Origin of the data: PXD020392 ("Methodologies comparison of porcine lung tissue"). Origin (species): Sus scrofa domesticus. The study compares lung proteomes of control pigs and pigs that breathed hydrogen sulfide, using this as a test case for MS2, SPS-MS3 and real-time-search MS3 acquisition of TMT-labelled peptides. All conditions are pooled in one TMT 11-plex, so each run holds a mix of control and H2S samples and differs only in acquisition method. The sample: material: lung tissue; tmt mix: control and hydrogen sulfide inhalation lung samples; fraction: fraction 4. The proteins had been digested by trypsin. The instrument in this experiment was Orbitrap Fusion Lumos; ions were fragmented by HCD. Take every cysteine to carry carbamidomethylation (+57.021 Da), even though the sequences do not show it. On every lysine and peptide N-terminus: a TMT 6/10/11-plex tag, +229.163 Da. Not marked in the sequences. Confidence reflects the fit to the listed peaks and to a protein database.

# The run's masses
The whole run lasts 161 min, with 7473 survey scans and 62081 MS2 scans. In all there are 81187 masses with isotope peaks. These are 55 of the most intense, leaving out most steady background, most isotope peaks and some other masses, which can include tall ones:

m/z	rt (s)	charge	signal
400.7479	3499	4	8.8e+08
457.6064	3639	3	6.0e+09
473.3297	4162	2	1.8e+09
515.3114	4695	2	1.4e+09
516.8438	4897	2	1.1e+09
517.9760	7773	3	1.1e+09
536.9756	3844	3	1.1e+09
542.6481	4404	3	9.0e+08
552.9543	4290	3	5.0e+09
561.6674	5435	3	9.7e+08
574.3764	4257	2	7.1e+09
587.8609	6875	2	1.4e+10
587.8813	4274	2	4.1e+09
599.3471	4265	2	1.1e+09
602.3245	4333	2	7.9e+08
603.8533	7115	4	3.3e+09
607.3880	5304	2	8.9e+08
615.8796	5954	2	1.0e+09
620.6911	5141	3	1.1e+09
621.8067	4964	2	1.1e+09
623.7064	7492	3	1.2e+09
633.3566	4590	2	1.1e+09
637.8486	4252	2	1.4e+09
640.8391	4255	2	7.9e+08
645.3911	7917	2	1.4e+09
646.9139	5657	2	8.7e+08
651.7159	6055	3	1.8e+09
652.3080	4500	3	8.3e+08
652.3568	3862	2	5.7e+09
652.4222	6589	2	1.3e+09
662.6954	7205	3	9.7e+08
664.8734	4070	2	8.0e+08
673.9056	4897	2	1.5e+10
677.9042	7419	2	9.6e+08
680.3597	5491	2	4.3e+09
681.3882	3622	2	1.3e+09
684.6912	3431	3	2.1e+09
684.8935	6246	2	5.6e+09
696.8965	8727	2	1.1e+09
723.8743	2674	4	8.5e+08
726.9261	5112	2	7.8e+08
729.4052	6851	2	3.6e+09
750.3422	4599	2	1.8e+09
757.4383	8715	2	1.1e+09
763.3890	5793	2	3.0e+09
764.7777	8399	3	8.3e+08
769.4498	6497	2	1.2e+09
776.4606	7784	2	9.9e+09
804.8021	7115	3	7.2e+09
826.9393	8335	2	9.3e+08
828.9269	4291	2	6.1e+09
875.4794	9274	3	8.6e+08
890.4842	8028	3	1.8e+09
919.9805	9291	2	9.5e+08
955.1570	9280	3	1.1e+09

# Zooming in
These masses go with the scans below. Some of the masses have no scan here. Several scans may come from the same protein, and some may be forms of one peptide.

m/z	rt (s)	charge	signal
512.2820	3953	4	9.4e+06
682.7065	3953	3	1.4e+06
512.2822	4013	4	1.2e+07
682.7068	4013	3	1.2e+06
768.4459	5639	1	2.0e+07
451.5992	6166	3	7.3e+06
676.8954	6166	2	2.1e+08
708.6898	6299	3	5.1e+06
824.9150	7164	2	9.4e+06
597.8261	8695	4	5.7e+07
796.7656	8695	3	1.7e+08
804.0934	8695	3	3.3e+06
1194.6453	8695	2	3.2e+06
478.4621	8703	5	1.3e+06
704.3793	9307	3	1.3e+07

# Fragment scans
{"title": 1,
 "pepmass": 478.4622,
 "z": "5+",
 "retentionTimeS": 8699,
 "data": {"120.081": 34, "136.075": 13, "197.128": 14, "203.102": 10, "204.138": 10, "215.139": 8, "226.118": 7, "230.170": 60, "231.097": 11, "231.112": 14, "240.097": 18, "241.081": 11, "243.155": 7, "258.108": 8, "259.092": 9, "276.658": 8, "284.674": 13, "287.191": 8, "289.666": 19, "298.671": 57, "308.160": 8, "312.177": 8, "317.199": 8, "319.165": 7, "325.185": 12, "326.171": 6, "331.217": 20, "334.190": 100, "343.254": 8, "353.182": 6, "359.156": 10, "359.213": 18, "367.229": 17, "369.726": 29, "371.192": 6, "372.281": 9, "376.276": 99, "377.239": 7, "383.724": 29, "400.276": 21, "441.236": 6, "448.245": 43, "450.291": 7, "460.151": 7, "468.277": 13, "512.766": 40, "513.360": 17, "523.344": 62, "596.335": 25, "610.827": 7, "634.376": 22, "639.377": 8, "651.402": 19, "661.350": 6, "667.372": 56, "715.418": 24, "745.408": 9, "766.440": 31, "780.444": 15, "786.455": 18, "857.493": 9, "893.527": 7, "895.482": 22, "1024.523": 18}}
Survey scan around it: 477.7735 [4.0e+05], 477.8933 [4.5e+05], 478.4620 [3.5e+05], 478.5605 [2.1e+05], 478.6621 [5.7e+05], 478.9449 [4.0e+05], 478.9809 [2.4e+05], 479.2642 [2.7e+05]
Peak annotations: imm F at 120.081 | int(LT-H2O) at 197.128 | int(TE-CO) at 203.102 | int(LT) at 215.139 | cleaved tag at 230.170 | int(TE) at 231.097 | int(EQ-H2O) at 240.097 | int(EE-H2O) at 241.081 | int(EQ) at 258.108 | int(EE) at 259.092 | b(3)-H2O^2 at 289.666 | b(3)^2 at 298.671 | b(4)-H2O^2 at 325.185 | b(4)^2 at 334.190 | int(EQL-H2O) at 353.182 | int(TEQ) at 359.156 | b(1) at 367.229 | int(EQL) at 371.192 | y(1) at 376.276 | b(5)^2 at 383.724 | b(6)^2 at 448.245 | b(2) at 468.277 | b(7)^2 at 512.766 | y(2) at 523.344 | b(3) at 596.335 | b(9)-H2O^2 at 610.827 | y(3)-NH3 at 634.376 | a(4) at 639.377 | y(3) at 651.402 | b(4) at 667.372 | b(5) at 766.440 | y(4) at 780.444 | y(5) at 893.527 | b(6) at 895.482 | b(7) at 1024.523
Candidate: HTQAVEELTEQLEQFK
Confidence: 99%
Other candidates: none close

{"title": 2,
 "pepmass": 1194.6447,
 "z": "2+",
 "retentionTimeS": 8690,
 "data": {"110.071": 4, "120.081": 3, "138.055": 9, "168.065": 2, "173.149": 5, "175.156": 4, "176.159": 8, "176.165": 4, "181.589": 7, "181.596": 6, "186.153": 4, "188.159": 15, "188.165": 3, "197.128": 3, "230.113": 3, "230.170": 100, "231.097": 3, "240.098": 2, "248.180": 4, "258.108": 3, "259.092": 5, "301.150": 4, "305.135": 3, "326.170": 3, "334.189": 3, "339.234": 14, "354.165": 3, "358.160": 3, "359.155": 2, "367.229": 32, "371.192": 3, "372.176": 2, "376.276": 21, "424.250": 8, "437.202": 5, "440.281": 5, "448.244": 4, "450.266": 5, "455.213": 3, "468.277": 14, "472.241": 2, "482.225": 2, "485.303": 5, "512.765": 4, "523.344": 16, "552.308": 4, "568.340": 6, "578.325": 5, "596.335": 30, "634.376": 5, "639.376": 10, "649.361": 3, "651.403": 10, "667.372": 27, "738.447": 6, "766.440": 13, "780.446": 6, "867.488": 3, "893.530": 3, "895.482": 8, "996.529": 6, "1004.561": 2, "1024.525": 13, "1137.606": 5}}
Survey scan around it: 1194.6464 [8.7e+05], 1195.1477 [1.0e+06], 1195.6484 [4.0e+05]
Same neutral mass as scan 1, in a different charge state and at about the same time. The peaks in common include that scan's b(5), b(6), b(7), y(1), y(2), y(3), y(4) and y(5).
Peak annotations: imm H at 110.071 | imm F at 120.081 | int(TQ) at 230.113 | cleaved tag at 230.170 | int(TE) at 231.097 | int(EQ-H2O) at 240.098 | int(EQ) at 258.108 | int(EE) at 259.092 | int(TQA) at 301.150 | a(1) at 339.234 | int(EEL-H2O) at 354.165 | int(VEE) at 358.160 | int(TEQ) at 359.155 | b(1) at 367.229 | int(EQL) at 371.192 | int(EEL) at 372.176 | y(1) at 376.276 | a(2) at 440.281 | b(2)-H2O at 450.266 | b(2) at 468.277 | int(LTEQ) at 472.241 | y(2) at 523.344 | a(3) at 568.340 | b(3)-H2O at 578.325 | b(3) at 596.335 | y(3)-NH3 at 634.376 | a(4) at 639.376 | b(4)-H2O at 649.361 | y(3) at 651.403 | b(4) at 667.372 | a(5) at 738.447 | b(5) at 766.440 | y(4) at 780.446 | a(6) at 867.488 | y(5) at 893.530 | b(6) at 895.482 | a(7) at 996.529 | y(6)-NH3 at 1004.561 | b(7) at 1024.525 | b(8) at 1137.606
Candidate: HTQAVEELTEQLEQFK
Confidence: 99%
Other candidates: none close

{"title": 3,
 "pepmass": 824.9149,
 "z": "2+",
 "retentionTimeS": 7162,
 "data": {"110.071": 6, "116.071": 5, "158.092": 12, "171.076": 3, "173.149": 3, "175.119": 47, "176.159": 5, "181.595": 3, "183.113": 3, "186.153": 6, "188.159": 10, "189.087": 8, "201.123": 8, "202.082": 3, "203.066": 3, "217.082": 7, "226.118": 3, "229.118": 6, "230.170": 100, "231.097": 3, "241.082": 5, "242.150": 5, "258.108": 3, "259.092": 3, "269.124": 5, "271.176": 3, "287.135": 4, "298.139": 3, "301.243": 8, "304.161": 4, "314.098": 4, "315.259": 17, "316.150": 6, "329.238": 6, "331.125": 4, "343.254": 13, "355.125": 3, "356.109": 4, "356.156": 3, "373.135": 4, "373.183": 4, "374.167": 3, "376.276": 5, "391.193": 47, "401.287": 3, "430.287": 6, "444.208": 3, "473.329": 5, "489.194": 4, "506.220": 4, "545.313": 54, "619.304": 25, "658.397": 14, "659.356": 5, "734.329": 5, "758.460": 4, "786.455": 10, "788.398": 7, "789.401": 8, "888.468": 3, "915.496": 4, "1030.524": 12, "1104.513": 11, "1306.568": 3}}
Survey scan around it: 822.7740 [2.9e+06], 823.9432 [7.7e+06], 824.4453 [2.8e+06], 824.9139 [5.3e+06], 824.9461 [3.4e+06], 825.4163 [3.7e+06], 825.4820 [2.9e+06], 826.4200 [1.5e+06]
Peak annotations: y(1)-NH3 at 158.092 | y(1) at 175.119 | int(SE-CO) at 189.087 | int(DL-CO) at 201.123 | int(SD) at 203.066 | int(SE) at 217.082 | int(DL) at 229.118 | cleaved tag at 230.170 | int(LQ) at 242.150 | int(QE) at 258.108 | y(2)-NH3 at 287.135 | int(SDL-H2O) at 298.139 | y(2) at 304.161 | a(1) at 315.259 | int(SDL) at 316.150 | b(1) at 343.254 | int(QED-H2O) at 355.125 | int(QED) at 373.135 | y(3)-H2O at 373.183 | y(3)-NH3 at 374.167 | y(3) at 391.193 | b(2) at 430.287 | int(SDLQ) at 444.208 | y(4)-NH3 at 489.194 | y(4) at 506.220 | b(3) at 545.313 | y(5) at 619.304 | b(4) at 658.397 | y(6) at 734.329 | a(5) at 758.460 | b(5) at 786.455 | b(6) at 915.496 | b(7) at 1030.524 | y(9) at 1104.513 | y(11) at 1306.568
Candidate: ISDLQEDLDSER
Confidence: 99%
Other candidates: none close

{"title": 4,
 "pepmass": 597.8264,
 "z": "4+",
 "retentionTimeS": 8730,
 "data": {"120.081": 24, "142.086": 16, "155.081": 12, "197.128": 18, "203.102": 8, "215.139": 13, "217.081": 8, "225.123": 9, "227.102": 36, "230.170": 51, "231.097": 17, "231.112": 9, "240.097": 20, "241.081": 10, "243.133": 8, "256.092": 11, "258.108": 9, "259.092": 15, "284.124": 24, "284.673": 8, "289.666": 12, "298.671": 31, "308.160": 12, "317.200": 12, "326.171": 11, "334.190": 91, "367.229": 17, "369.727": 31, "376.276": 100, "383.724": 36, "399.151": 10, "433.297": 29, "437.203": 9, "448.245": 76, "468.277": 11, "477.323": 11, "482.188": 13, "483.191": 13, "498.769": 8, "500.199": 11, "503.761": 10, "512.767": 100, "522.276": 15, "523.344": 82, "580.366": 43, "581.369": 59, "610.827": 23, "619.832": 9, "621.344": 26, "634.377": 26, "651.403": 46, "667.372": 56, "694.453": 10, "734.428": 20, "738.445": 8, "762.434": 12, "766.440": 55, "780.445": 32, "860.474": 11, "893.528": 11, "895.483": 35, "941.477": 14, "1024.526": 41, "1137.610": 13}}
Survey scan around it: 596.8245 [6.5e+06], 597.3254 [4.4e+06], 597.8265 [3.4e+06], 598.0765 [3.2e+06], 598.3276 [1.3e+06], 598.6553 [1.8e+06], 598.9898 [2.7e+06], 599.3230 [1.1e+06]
Same neutral mass as scan 2, in a different charge state. The peaks in common include that scan's b(6), b(7), b(8), y(1), y(2), y(3), y(4) and y(5).
Peak annotations: imm F at 120.081 | int(LT-H2O) at 197.128 | int(TE-CO) at 203.102 | int(LT) at 215.139 | int(EL-H2O) at 225.123 | cleaved tag at 230.170 | int(TE) at 231.097 | int(EQ-H2O) at 240.097 | int(EE-H2O) at 241.081 | int(EL) at 243.133 | int(EQ) at 258.108 | int(EE) at 259.092 | b(3)-H2O^2 at 289.666 | b(3)^2 at 298.671 | b(4)^2 at 334.190 | b(1) at 367.229 | y(1) at 376.276 | b(5)^2 at 383.724 | b(6)^2 at 448.245 | b(2) at 468.277 | b(7)-H2O^2 at 503.761 | b(7)^2 at 512.767 | y(2) at 523.344 | b(9)-H2O^2 at 610.827 | b(9)^2 at 619.832 | y(3)-NH3 at 634.377 | y(3) at 651.403 | b(4) at 667.372 | a(5) at 738.445 | y(4)-H2O at 762.434 | b(5) at 766.440 | y(4) at 780.445 | y(5) at 893.528 | b(6) at 895.483 | b(7) at 1024.526 | b(8) at 1137.610
Candidate: HTQAVEELTEQLEQFK
Confidence: 99%
Other candidates: none close

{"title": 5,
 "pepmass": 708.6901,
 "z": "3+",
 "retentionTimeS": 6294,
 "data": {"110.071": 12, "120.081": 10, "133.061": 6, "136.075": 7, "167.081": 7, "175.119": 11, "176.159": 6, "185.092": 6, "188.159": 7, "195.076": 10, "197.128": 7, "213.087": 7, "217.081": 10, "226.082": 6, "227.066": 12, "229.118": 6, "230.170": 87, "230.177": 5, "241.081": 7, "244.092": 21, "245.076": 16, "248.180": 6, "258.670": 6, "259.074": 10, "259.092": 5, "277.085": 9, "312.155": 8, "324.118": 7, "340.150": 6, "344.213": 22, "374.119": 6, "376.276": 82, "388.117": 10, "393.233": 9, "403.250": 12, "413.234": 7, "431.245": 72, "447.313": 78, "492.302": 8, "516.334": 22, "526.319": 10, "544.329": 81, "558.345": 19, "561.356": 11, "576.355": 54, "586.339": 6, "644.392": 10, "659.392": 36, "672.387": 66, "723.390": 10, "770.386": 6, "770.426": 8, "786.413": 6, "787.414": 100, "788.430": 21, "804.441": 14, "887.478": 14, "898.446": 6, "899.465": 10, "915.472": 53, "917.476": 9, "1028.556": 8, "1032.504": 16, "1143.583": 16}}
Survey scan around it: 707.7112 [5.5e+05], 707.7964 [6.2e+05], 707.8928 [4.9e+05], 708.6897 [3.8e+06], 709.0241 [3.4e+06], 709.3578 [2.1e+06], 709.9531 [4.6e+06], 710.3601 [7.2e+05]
Peak annotations: int(DE-CO) at 217.081 | int(DE-H2O) at 227.066 | int(LD) at 229.118 | cleaved tag at 230.170 | int(EE-H2O) at 241.081 | int(QD) at 244.092 | int(DE) at 245.076 | int(EM[+15.9949]-H2O) at 259.074 | int(EE) at 259.092 | int(EM[+15.9949]) at 277.085 | b(1) at 344.213 | int(DEE) at 374.119 | y(1) at 376.276 | a(2) at 403.250 | b(2)-H2O at 413.234 | b(2) at 431.245 | y(2) at 447.313 | a(3) at 516.334 | b(3)-H2O at 526.319 | b(3) at 544.329 | y(3)-H2O at 558.345 | y(3) at 576.355 | a(4) at 644.392 | y(4)-CH4SO at 659.392 | b(4) at 672.387 | y(4) at 723.390 | b(5)-NH3 at 770.386 | b(5) at 787.414 | y(5)-CH4SO at 788.430 | a(6) at 887.478 | b(6)-NH3 at 898.446 | b(6) at 915.472 | y(6)-CH4SO at 917.476 | b(7) at 1028.556 | y(7)-CH4SO at 1032.504 | b(8) at 1143.583
Candidate: NSLQDQLDEEM[+15.9949]EAK
Confidence: 99%
Other candidates: none close

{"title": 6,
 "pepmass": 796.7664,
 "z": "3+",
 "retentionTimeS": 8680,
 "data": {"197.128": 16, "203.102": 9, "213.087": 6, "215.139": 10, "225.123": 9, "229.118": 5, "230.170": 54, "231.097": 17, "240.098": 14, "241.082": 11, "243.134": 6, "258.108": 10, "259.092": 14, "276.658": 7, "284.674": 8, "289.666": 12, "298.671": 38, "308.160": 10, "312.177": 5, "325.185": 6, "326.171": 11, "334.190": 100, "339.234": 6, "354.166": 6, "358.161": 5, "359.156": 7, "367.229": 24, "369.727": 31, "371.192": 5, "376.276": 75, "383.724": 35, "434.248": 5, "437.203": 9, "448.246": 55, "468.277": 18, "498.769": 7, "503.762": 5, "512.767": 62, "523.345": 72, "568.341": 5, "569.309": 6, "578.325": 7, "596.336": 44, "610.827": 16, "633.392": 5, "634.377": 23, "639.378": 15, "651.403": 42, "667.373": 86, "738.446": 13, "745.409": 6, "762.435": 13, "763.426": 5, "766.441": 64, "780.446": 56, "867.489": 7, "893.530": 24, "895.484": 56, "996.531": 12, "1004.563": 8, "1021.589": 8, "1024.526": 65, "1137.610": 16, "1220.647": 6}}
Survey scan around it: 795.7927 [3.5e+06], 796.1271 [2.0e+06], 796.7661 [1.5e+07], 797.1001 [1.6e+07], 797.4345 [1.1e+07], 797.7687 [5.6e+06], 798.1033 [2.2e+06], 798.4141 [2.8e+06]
Same neutral mass as scan 4, at another charge. The peaks in common include scan 4's b(7), b(7)^2, b(8), y(1), y(2), y(3), y(4) and y(5).
Peak annotations: int(LT-H2O) at 197.128 | int(TE-CO) at 203.102 | int(TE-H2O) at 213.087 | int(LT) at 215.139 | int(EL-H2O) at 225.123 | int(VE) at 229.118 | cleaved tag at 230.170 | int(TE) at 231.097 | int(EQ-H2O) at 240.098 | int(EE-H2O) at 241.082 | int(EL) at 243.134 | int(EQ) at 258.108 | int(EE) at 259.092 | b(3)-H2O^2 at 289.666 | b(3)^2 at 298.671 | b(4)-H2O^2 at 325.185 | b(4)^2 at 334.190 | a(1) at 339.234 | int(VEE) at 358.161 | int(TEQ) at 359.156 | b(1) at 367.229 | int(EQL) at 371.192 | y(1) at 376.276 | b(5)^2 at 383.724 | b(6)^2 at 448.246 | b(2) at 468.277 | b(7)-H2O^2 at 503.762 | b(7)^2 at 512.767 | y(2) at 523.345 | a(3) at 568.341 | b(8)^2 at 569.309 | b(3)-H2O at 578.325 | b(3) at 596.336 | b(9)-H2O^2 at 610.827 | y(3)-H2O at 633.392 | y(3)-NH3 at 634.377 | a(4) at 639.378 | y(3) at 651.403 | b(4) at 667.373 | a(5) at 738.446 | y(4)-H2O at 762.435 | y(4)-NH3 at 763.426 | b(5) at 766.441 | y(4) at 780.446 | a(6) at 867.489 | y(5) at 893.530 | b(6) at 895.484 | a(7) at 996.531 | y(6)-NH3 at 1004.563 | y(6) at 1021.589 | b(7) at 1024.526 | b(8) at 1137.610 | b(9)-H2O at 1220.647
Candidate: HTQAVEELTEQLEQFK
Confidence: 99%
Other candidates: none close

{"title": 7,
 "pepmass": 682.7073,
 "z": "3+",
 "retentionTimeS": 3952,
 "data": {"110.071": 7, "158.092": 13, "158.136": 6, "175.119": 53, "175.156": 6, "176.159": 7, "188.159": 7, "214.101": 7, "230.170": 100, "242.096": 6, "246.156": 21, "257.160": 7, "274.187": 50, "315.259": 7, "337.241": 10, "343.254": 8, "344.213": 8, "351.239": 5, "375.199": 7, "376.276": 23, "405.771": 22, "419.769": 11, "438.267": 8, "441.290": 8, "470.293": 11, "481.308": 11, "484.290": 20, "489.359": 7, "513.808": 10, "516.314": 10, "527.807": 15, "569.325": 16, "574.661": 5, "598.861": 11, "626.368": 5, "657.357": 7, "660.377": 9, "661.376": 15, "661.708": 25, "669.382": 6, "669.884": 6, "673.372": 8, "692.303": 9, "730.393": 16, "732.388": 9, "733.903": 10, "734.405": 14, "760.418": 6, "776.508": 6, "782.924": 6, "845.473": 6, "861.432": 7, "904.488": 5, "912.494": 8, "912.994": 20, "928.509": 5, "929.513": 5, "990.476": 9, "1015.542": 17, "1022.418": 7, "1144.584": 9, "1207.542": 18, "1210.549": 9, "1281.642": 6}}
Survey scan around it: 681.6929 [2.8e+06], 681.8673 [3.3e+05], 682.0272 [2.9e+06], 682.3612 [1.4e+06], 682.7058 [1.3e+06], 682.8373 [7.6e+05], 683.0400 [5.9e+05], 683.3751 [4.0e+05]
Peak annotations: imm H at 110.071 | y(1)-NH3 at 158.092 | y(1) at 175.119 | cleaved tag at 230.170 | y(2)-NH3 at 257.160 | y(2) at 274.187 | b(1) at 344.213 | b(2)^2 at 351.239 | b(3)^2 at 419.769 | b(4)^2 at 484.290 | y(4) at 516.314 | b(5)^2 at 527.807 | precursor-CH4SO^3 at 661.376 | precursor-CH4SO^3 isotope at 661.708 | y(6) at 732.388 | y(7) at 845.473 | y(8)-CH4SO at 928.509 | y(8)-CH4SO isotope at 929.513 | y(9)-CH4SO at 1015.542 | y(10)-CH4SO at 1144.584 | y(11)-CH4SO at 1281.642
Candidate: NKHESM[+15.9949]ISELEVR
Confidence: 99%
Other candidates: none close
Probable co-eluting peptide: LNSEGMEEAR, charge 2, m/z 682.84; its peaks: y(2) at 246.156 | y(3) at 375.199 | b(4) at 673.372 | y(6) at 692.303 | b(5) at 730.393 | b(6) at 861.432 | b(7) at 990.476 | y(9) at 1022.418

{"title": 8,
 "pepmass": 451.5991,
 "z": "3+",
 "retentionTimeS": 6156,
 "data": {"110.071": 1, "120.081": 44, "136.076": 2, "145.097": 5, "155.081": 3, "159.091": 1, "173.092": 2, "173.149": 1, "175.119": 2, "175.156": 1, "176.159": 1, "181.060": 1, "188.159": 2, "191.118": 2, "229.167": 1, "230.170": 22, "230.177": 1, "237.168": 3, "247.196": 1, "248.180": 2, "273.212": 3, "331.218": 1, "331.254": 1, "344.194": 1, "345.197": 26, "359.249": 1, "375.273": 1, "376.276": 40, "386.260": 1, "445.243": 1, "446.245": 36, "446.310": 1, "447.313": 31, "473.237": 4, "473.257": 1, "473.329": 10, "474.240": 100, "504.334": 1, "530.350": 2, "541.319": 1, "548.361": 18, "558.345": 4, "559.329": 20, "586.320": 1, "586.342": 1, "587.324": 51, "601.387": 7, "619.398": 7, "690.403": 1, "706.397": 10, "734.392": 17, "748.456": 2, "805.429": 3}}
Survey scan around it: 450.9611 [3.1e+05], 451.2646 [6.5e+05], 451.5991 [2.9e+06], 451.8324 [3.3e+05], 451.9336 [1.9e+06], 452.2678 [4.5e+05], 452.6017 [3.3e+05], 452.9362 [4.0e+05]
Peak annotations: imm F at 120.081 | int(AT-CO) at 145.097 | int(AT-H2O) at 155.081 | int(AT) at 173.092 | cleaved tag at 230.170 | b(1) at 345.197 | y(1)-NH3 at 359.249 | y(1) at 376.276 | a(2) at 446.245 | y(2) at 447.313 | b(2) at 474.240 | y(3)-H2O at 530.350 | y(3) at 548.361 | a(3) at 559.329 | b(3) at 587.324 | y(4)-H2O at 601.387 | y(4) at 619.398 | a(4) at 706.397 | b(4) at 734.392 | y(5)-H2O at 748.456 | b(5) at 805.429
Candidate: DEIFATAK
Confidence: 99%
Other candidates: none close

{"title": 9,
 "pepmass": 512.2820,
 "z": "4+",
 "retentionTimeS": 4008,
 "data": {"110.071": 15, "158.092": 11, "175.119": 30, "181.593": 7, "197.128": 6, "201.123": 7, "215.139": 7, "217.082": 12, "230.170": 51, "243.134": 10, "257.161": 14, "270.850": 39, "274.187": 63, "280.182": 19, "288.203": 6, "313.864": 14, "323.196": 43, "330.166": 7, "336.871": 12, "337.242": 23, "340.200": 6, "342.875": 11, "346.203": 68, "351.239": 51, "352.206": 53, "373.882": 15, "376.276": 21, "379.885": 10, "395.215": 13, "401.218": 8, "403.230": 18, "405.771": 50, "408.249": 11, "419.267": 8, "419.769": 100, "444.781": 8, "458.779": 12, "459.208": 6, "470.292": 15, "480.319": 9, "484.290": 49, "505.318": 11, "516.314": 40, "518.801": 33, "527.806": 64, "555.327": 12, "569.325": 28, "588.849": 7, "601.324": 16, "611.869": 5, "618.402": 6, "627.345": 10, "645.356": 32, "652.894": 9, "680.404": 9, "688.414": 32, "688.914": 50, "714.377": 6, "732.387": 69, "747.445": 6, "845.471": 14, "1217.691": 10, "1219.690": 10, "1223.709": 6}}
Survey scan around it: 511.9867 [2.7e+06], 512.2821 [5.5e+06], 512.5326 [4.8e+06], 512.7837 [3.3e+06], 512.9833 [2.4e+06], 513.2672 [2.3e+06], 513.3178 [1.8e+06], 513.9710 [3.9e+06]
Same neutral mass as scan 7, in a different charge state. Shared peaks include that scan's b(3)^2, b(4)^2, b(5)^2, y(1), y(2), y(4), y(6) and y(7).
Peak annotations: imm H at 110.071 | y(1)-NH3 at 158.092 | y(1) at 175.119 | int(IS) at 201.123 | int(EL-CO) at 215.139 | int(ES) at 217.082 | cleaved tag at 230.170 | int(EL) at 243.134 | y(2)-NH3 at 257.161 | y(2) at 274.187 | b(3)^3 at 280.182 | b(4)^3 at 323.196 | int(ISE) at 330.166 | b(2)^2 at 351.239 | b(5)^3 at 352.206 | b(6)^3 at 401.218 | y(3) at 403.230 | b(3)^2 at 419.769 | int(SELE) at 459.208 | b(4)^2 at 484.290 | y(4) at 516.314 | b(5)-H2O^2 at 518.801 | b(5)^2 at 527.806 | b(6)^2 at 601.324 | y(5)-H2O at 627.345 | y(5) at 645.356 | y(6)-H2O at 714.377 | y(6) at 732.387 | y(7) at 845.471
Candidate: NKHESM[+15.9949]ISELEVR
Confidence: 99%
Other candidates: none close

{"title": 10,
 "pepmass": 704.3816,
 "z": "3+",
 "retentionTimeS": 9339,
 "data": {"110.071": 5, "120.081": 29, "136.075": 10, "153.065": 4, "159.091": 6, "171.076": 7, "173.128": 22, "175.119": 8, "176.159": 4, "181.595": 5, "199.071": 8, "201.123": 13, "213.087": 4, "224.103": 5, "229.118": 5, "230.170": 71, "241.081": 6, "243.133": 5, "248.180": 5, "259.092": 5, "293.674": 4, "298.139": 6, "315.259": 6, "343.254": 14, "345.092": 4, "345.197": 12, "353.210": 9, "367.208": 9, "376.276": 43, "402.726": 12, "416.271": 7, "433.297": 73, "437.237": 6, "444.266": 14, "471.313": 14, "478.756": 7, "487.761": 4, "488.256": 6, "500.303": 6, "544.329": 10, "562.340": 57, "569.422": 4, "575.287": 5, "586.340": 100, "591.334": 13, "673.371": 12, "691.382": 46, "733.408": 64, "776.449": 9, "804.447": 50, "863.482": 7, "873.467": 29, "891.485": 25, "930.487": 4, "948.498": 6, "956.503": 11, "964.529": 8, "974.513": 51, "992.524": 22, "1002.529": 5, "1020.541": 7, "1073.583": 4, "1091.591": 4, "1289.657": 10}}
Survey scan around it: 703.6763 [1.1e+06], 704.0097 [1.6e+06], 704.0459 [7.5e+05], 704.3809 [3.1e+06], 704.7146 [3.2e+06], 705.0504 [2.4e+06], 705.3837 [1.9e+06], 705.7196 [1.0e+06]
Peak annotations: imm F at 120.081 | int(TV-CO) at 173.128 | int(TV) at 201.123 | int(VE) at 229.118 | cleaved tag at 230.170 | int(EE-H2O) at 241.081 | int(LE) at 243.133 | int(EE) at 259.092 | a(1) at 315.259 | b(1) at 343.254 | y(1) at 376.276 | y(2)-NH3 at 416.271 | y(2) at 433.297 | b(2) at 471.313 | y(3)-H2O at 544.329 | y(3) at 562.340 | b(3) at 586.340 | y(4)-H2O at 673.371 | y(4) at 691.382 | b(4) at 733.408 | a(5) at 776.449 | b(5) at 804.447 | a(6) at 863.482 | b(6)-H2O at 873.467 | b(6) at 891.485 | a(7) at 964.529 | b(7)-H2O at 974.513 | b(7) at 992.524 | y(7)-H2O at 1002.529 | y(7) at 1020.541 | b(8)-H2O at 1073.583 | b(8) at 1091.591 | b(10)-H2O at 1289.657
Candidate: LQDFASTVESLEEGK
Confidence: 99%
Other candidates: none close

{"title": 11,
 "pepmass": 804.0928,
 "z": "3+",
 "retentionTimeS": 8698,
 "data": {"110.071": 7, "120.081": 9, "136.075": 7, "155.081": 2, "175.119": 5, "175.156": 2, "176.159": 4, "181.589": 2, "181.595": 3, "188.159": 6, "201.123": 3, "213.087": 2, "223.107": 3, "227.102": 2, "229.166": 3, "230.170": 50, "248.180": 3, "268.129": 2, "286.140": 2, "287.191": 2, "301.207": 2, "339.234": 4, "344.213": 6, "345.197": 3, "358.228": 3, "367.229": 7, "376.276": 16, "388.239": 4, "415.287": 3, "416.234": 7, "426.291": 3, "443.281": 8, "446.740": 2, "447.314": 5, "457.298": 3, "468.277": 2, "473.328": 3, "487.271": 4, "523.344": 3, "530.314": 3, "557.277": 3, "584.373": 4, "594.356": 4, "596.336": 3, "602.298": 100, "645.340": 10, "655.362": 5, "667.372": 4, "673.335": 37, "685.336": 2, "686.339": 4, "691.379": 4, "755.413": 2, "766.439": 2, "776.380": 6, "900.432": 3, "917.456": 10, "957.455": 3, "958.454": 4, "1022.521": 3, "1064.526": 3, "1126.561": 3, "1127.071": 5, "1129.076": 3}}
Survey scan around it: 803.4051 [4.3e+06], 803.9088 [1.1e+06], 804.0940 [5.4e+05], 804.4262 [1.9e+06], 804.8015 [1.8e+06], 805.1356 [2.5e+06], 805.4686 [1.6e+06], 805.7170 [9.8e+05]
Peak annotations: imm H at 110.071 | imm F at 120.081 | cleaved tag at 230.170 | a(1) at 339.234 | b(1) at 367.229 | y(1) at 376.276 | b(2) at 468.277 | y(2) at 523.344 | b(3) at 596.336 | b(4) at 667.372 | b(10)-H2O^2 at 686.339 | b(5) at 766.439 | y(15)^2 at 1022.521
Candidate: HTQAVEELTEQLEQFK and a sodium ion in place of a proton (+21.982 Da), position not fixed by the fragments
Confidence: 40%
Other candidates: another sequence or form 60%

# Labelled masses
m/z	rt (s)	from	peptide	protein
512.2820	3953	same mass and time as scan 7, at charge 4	NKHESM[+15.9949]ISELEVR	Myosin-11 (A0A480J705)
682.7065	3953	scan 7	NKHESM[+15.9949]ISELEVR	Myosin-11 (A0A480J705)
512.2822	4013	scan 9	NKHESM[+15.9949]ISELEVR	Myosin-11 (A0A480J705)
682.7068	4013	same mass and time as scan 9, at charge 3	NKHESM[+15.9949]ISELEVR	Myosin-11 (A0A480J705)
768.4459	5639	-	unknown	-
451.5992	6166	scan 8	DEIFATAK	Myosin-11 (A0A480J705)
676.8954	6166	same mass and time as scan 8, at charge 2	DEIFATAK	Myosin-11 (A0A480J705)
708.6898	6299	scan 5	NSLQDQLDEEM[+15.9949]EAK	Myosin-11 (A0A480J705)
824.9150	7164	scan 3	ISDLQEDLDSER	Myosin-11 (A0A480J705)
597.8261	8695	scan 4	HTQAVEELTEQLEQFK	Myosin-11 (A0A480J705)
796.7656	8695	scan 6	HTQAVEELTEQLEQFK	Myosin-11 (A0A480J705)
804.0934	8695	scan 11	HTQAVEELTEQLEQFK + a sodium ion in place of a proton (+21.982 Da) (site open) (only a guess)	Myosin-11 (A0A480J705), if the peptide is right
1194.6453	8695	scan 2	HTQAVEELTEQLEQFK	Myosin-11 (A0A480J705)
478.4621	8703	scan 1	HTQAVEELTEQLEQFK	Myosin-11 (A0A480J705)
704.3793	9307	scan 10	LQDFASTVESLEEGK	Myosin-11 (A0A480J705)

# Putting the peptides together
- Scans 1, 2, 3, 4, 5, 6, 7, 8, 9 and 10: 6 peptides of Myosin-11 (A0A480J705). These scans cover residues 1023-1035, 1113-1124, 1194-1209, 1339-1352, 1373-1387 and 1662-1669 of its 1965 residues. Scan 11 may belong here too.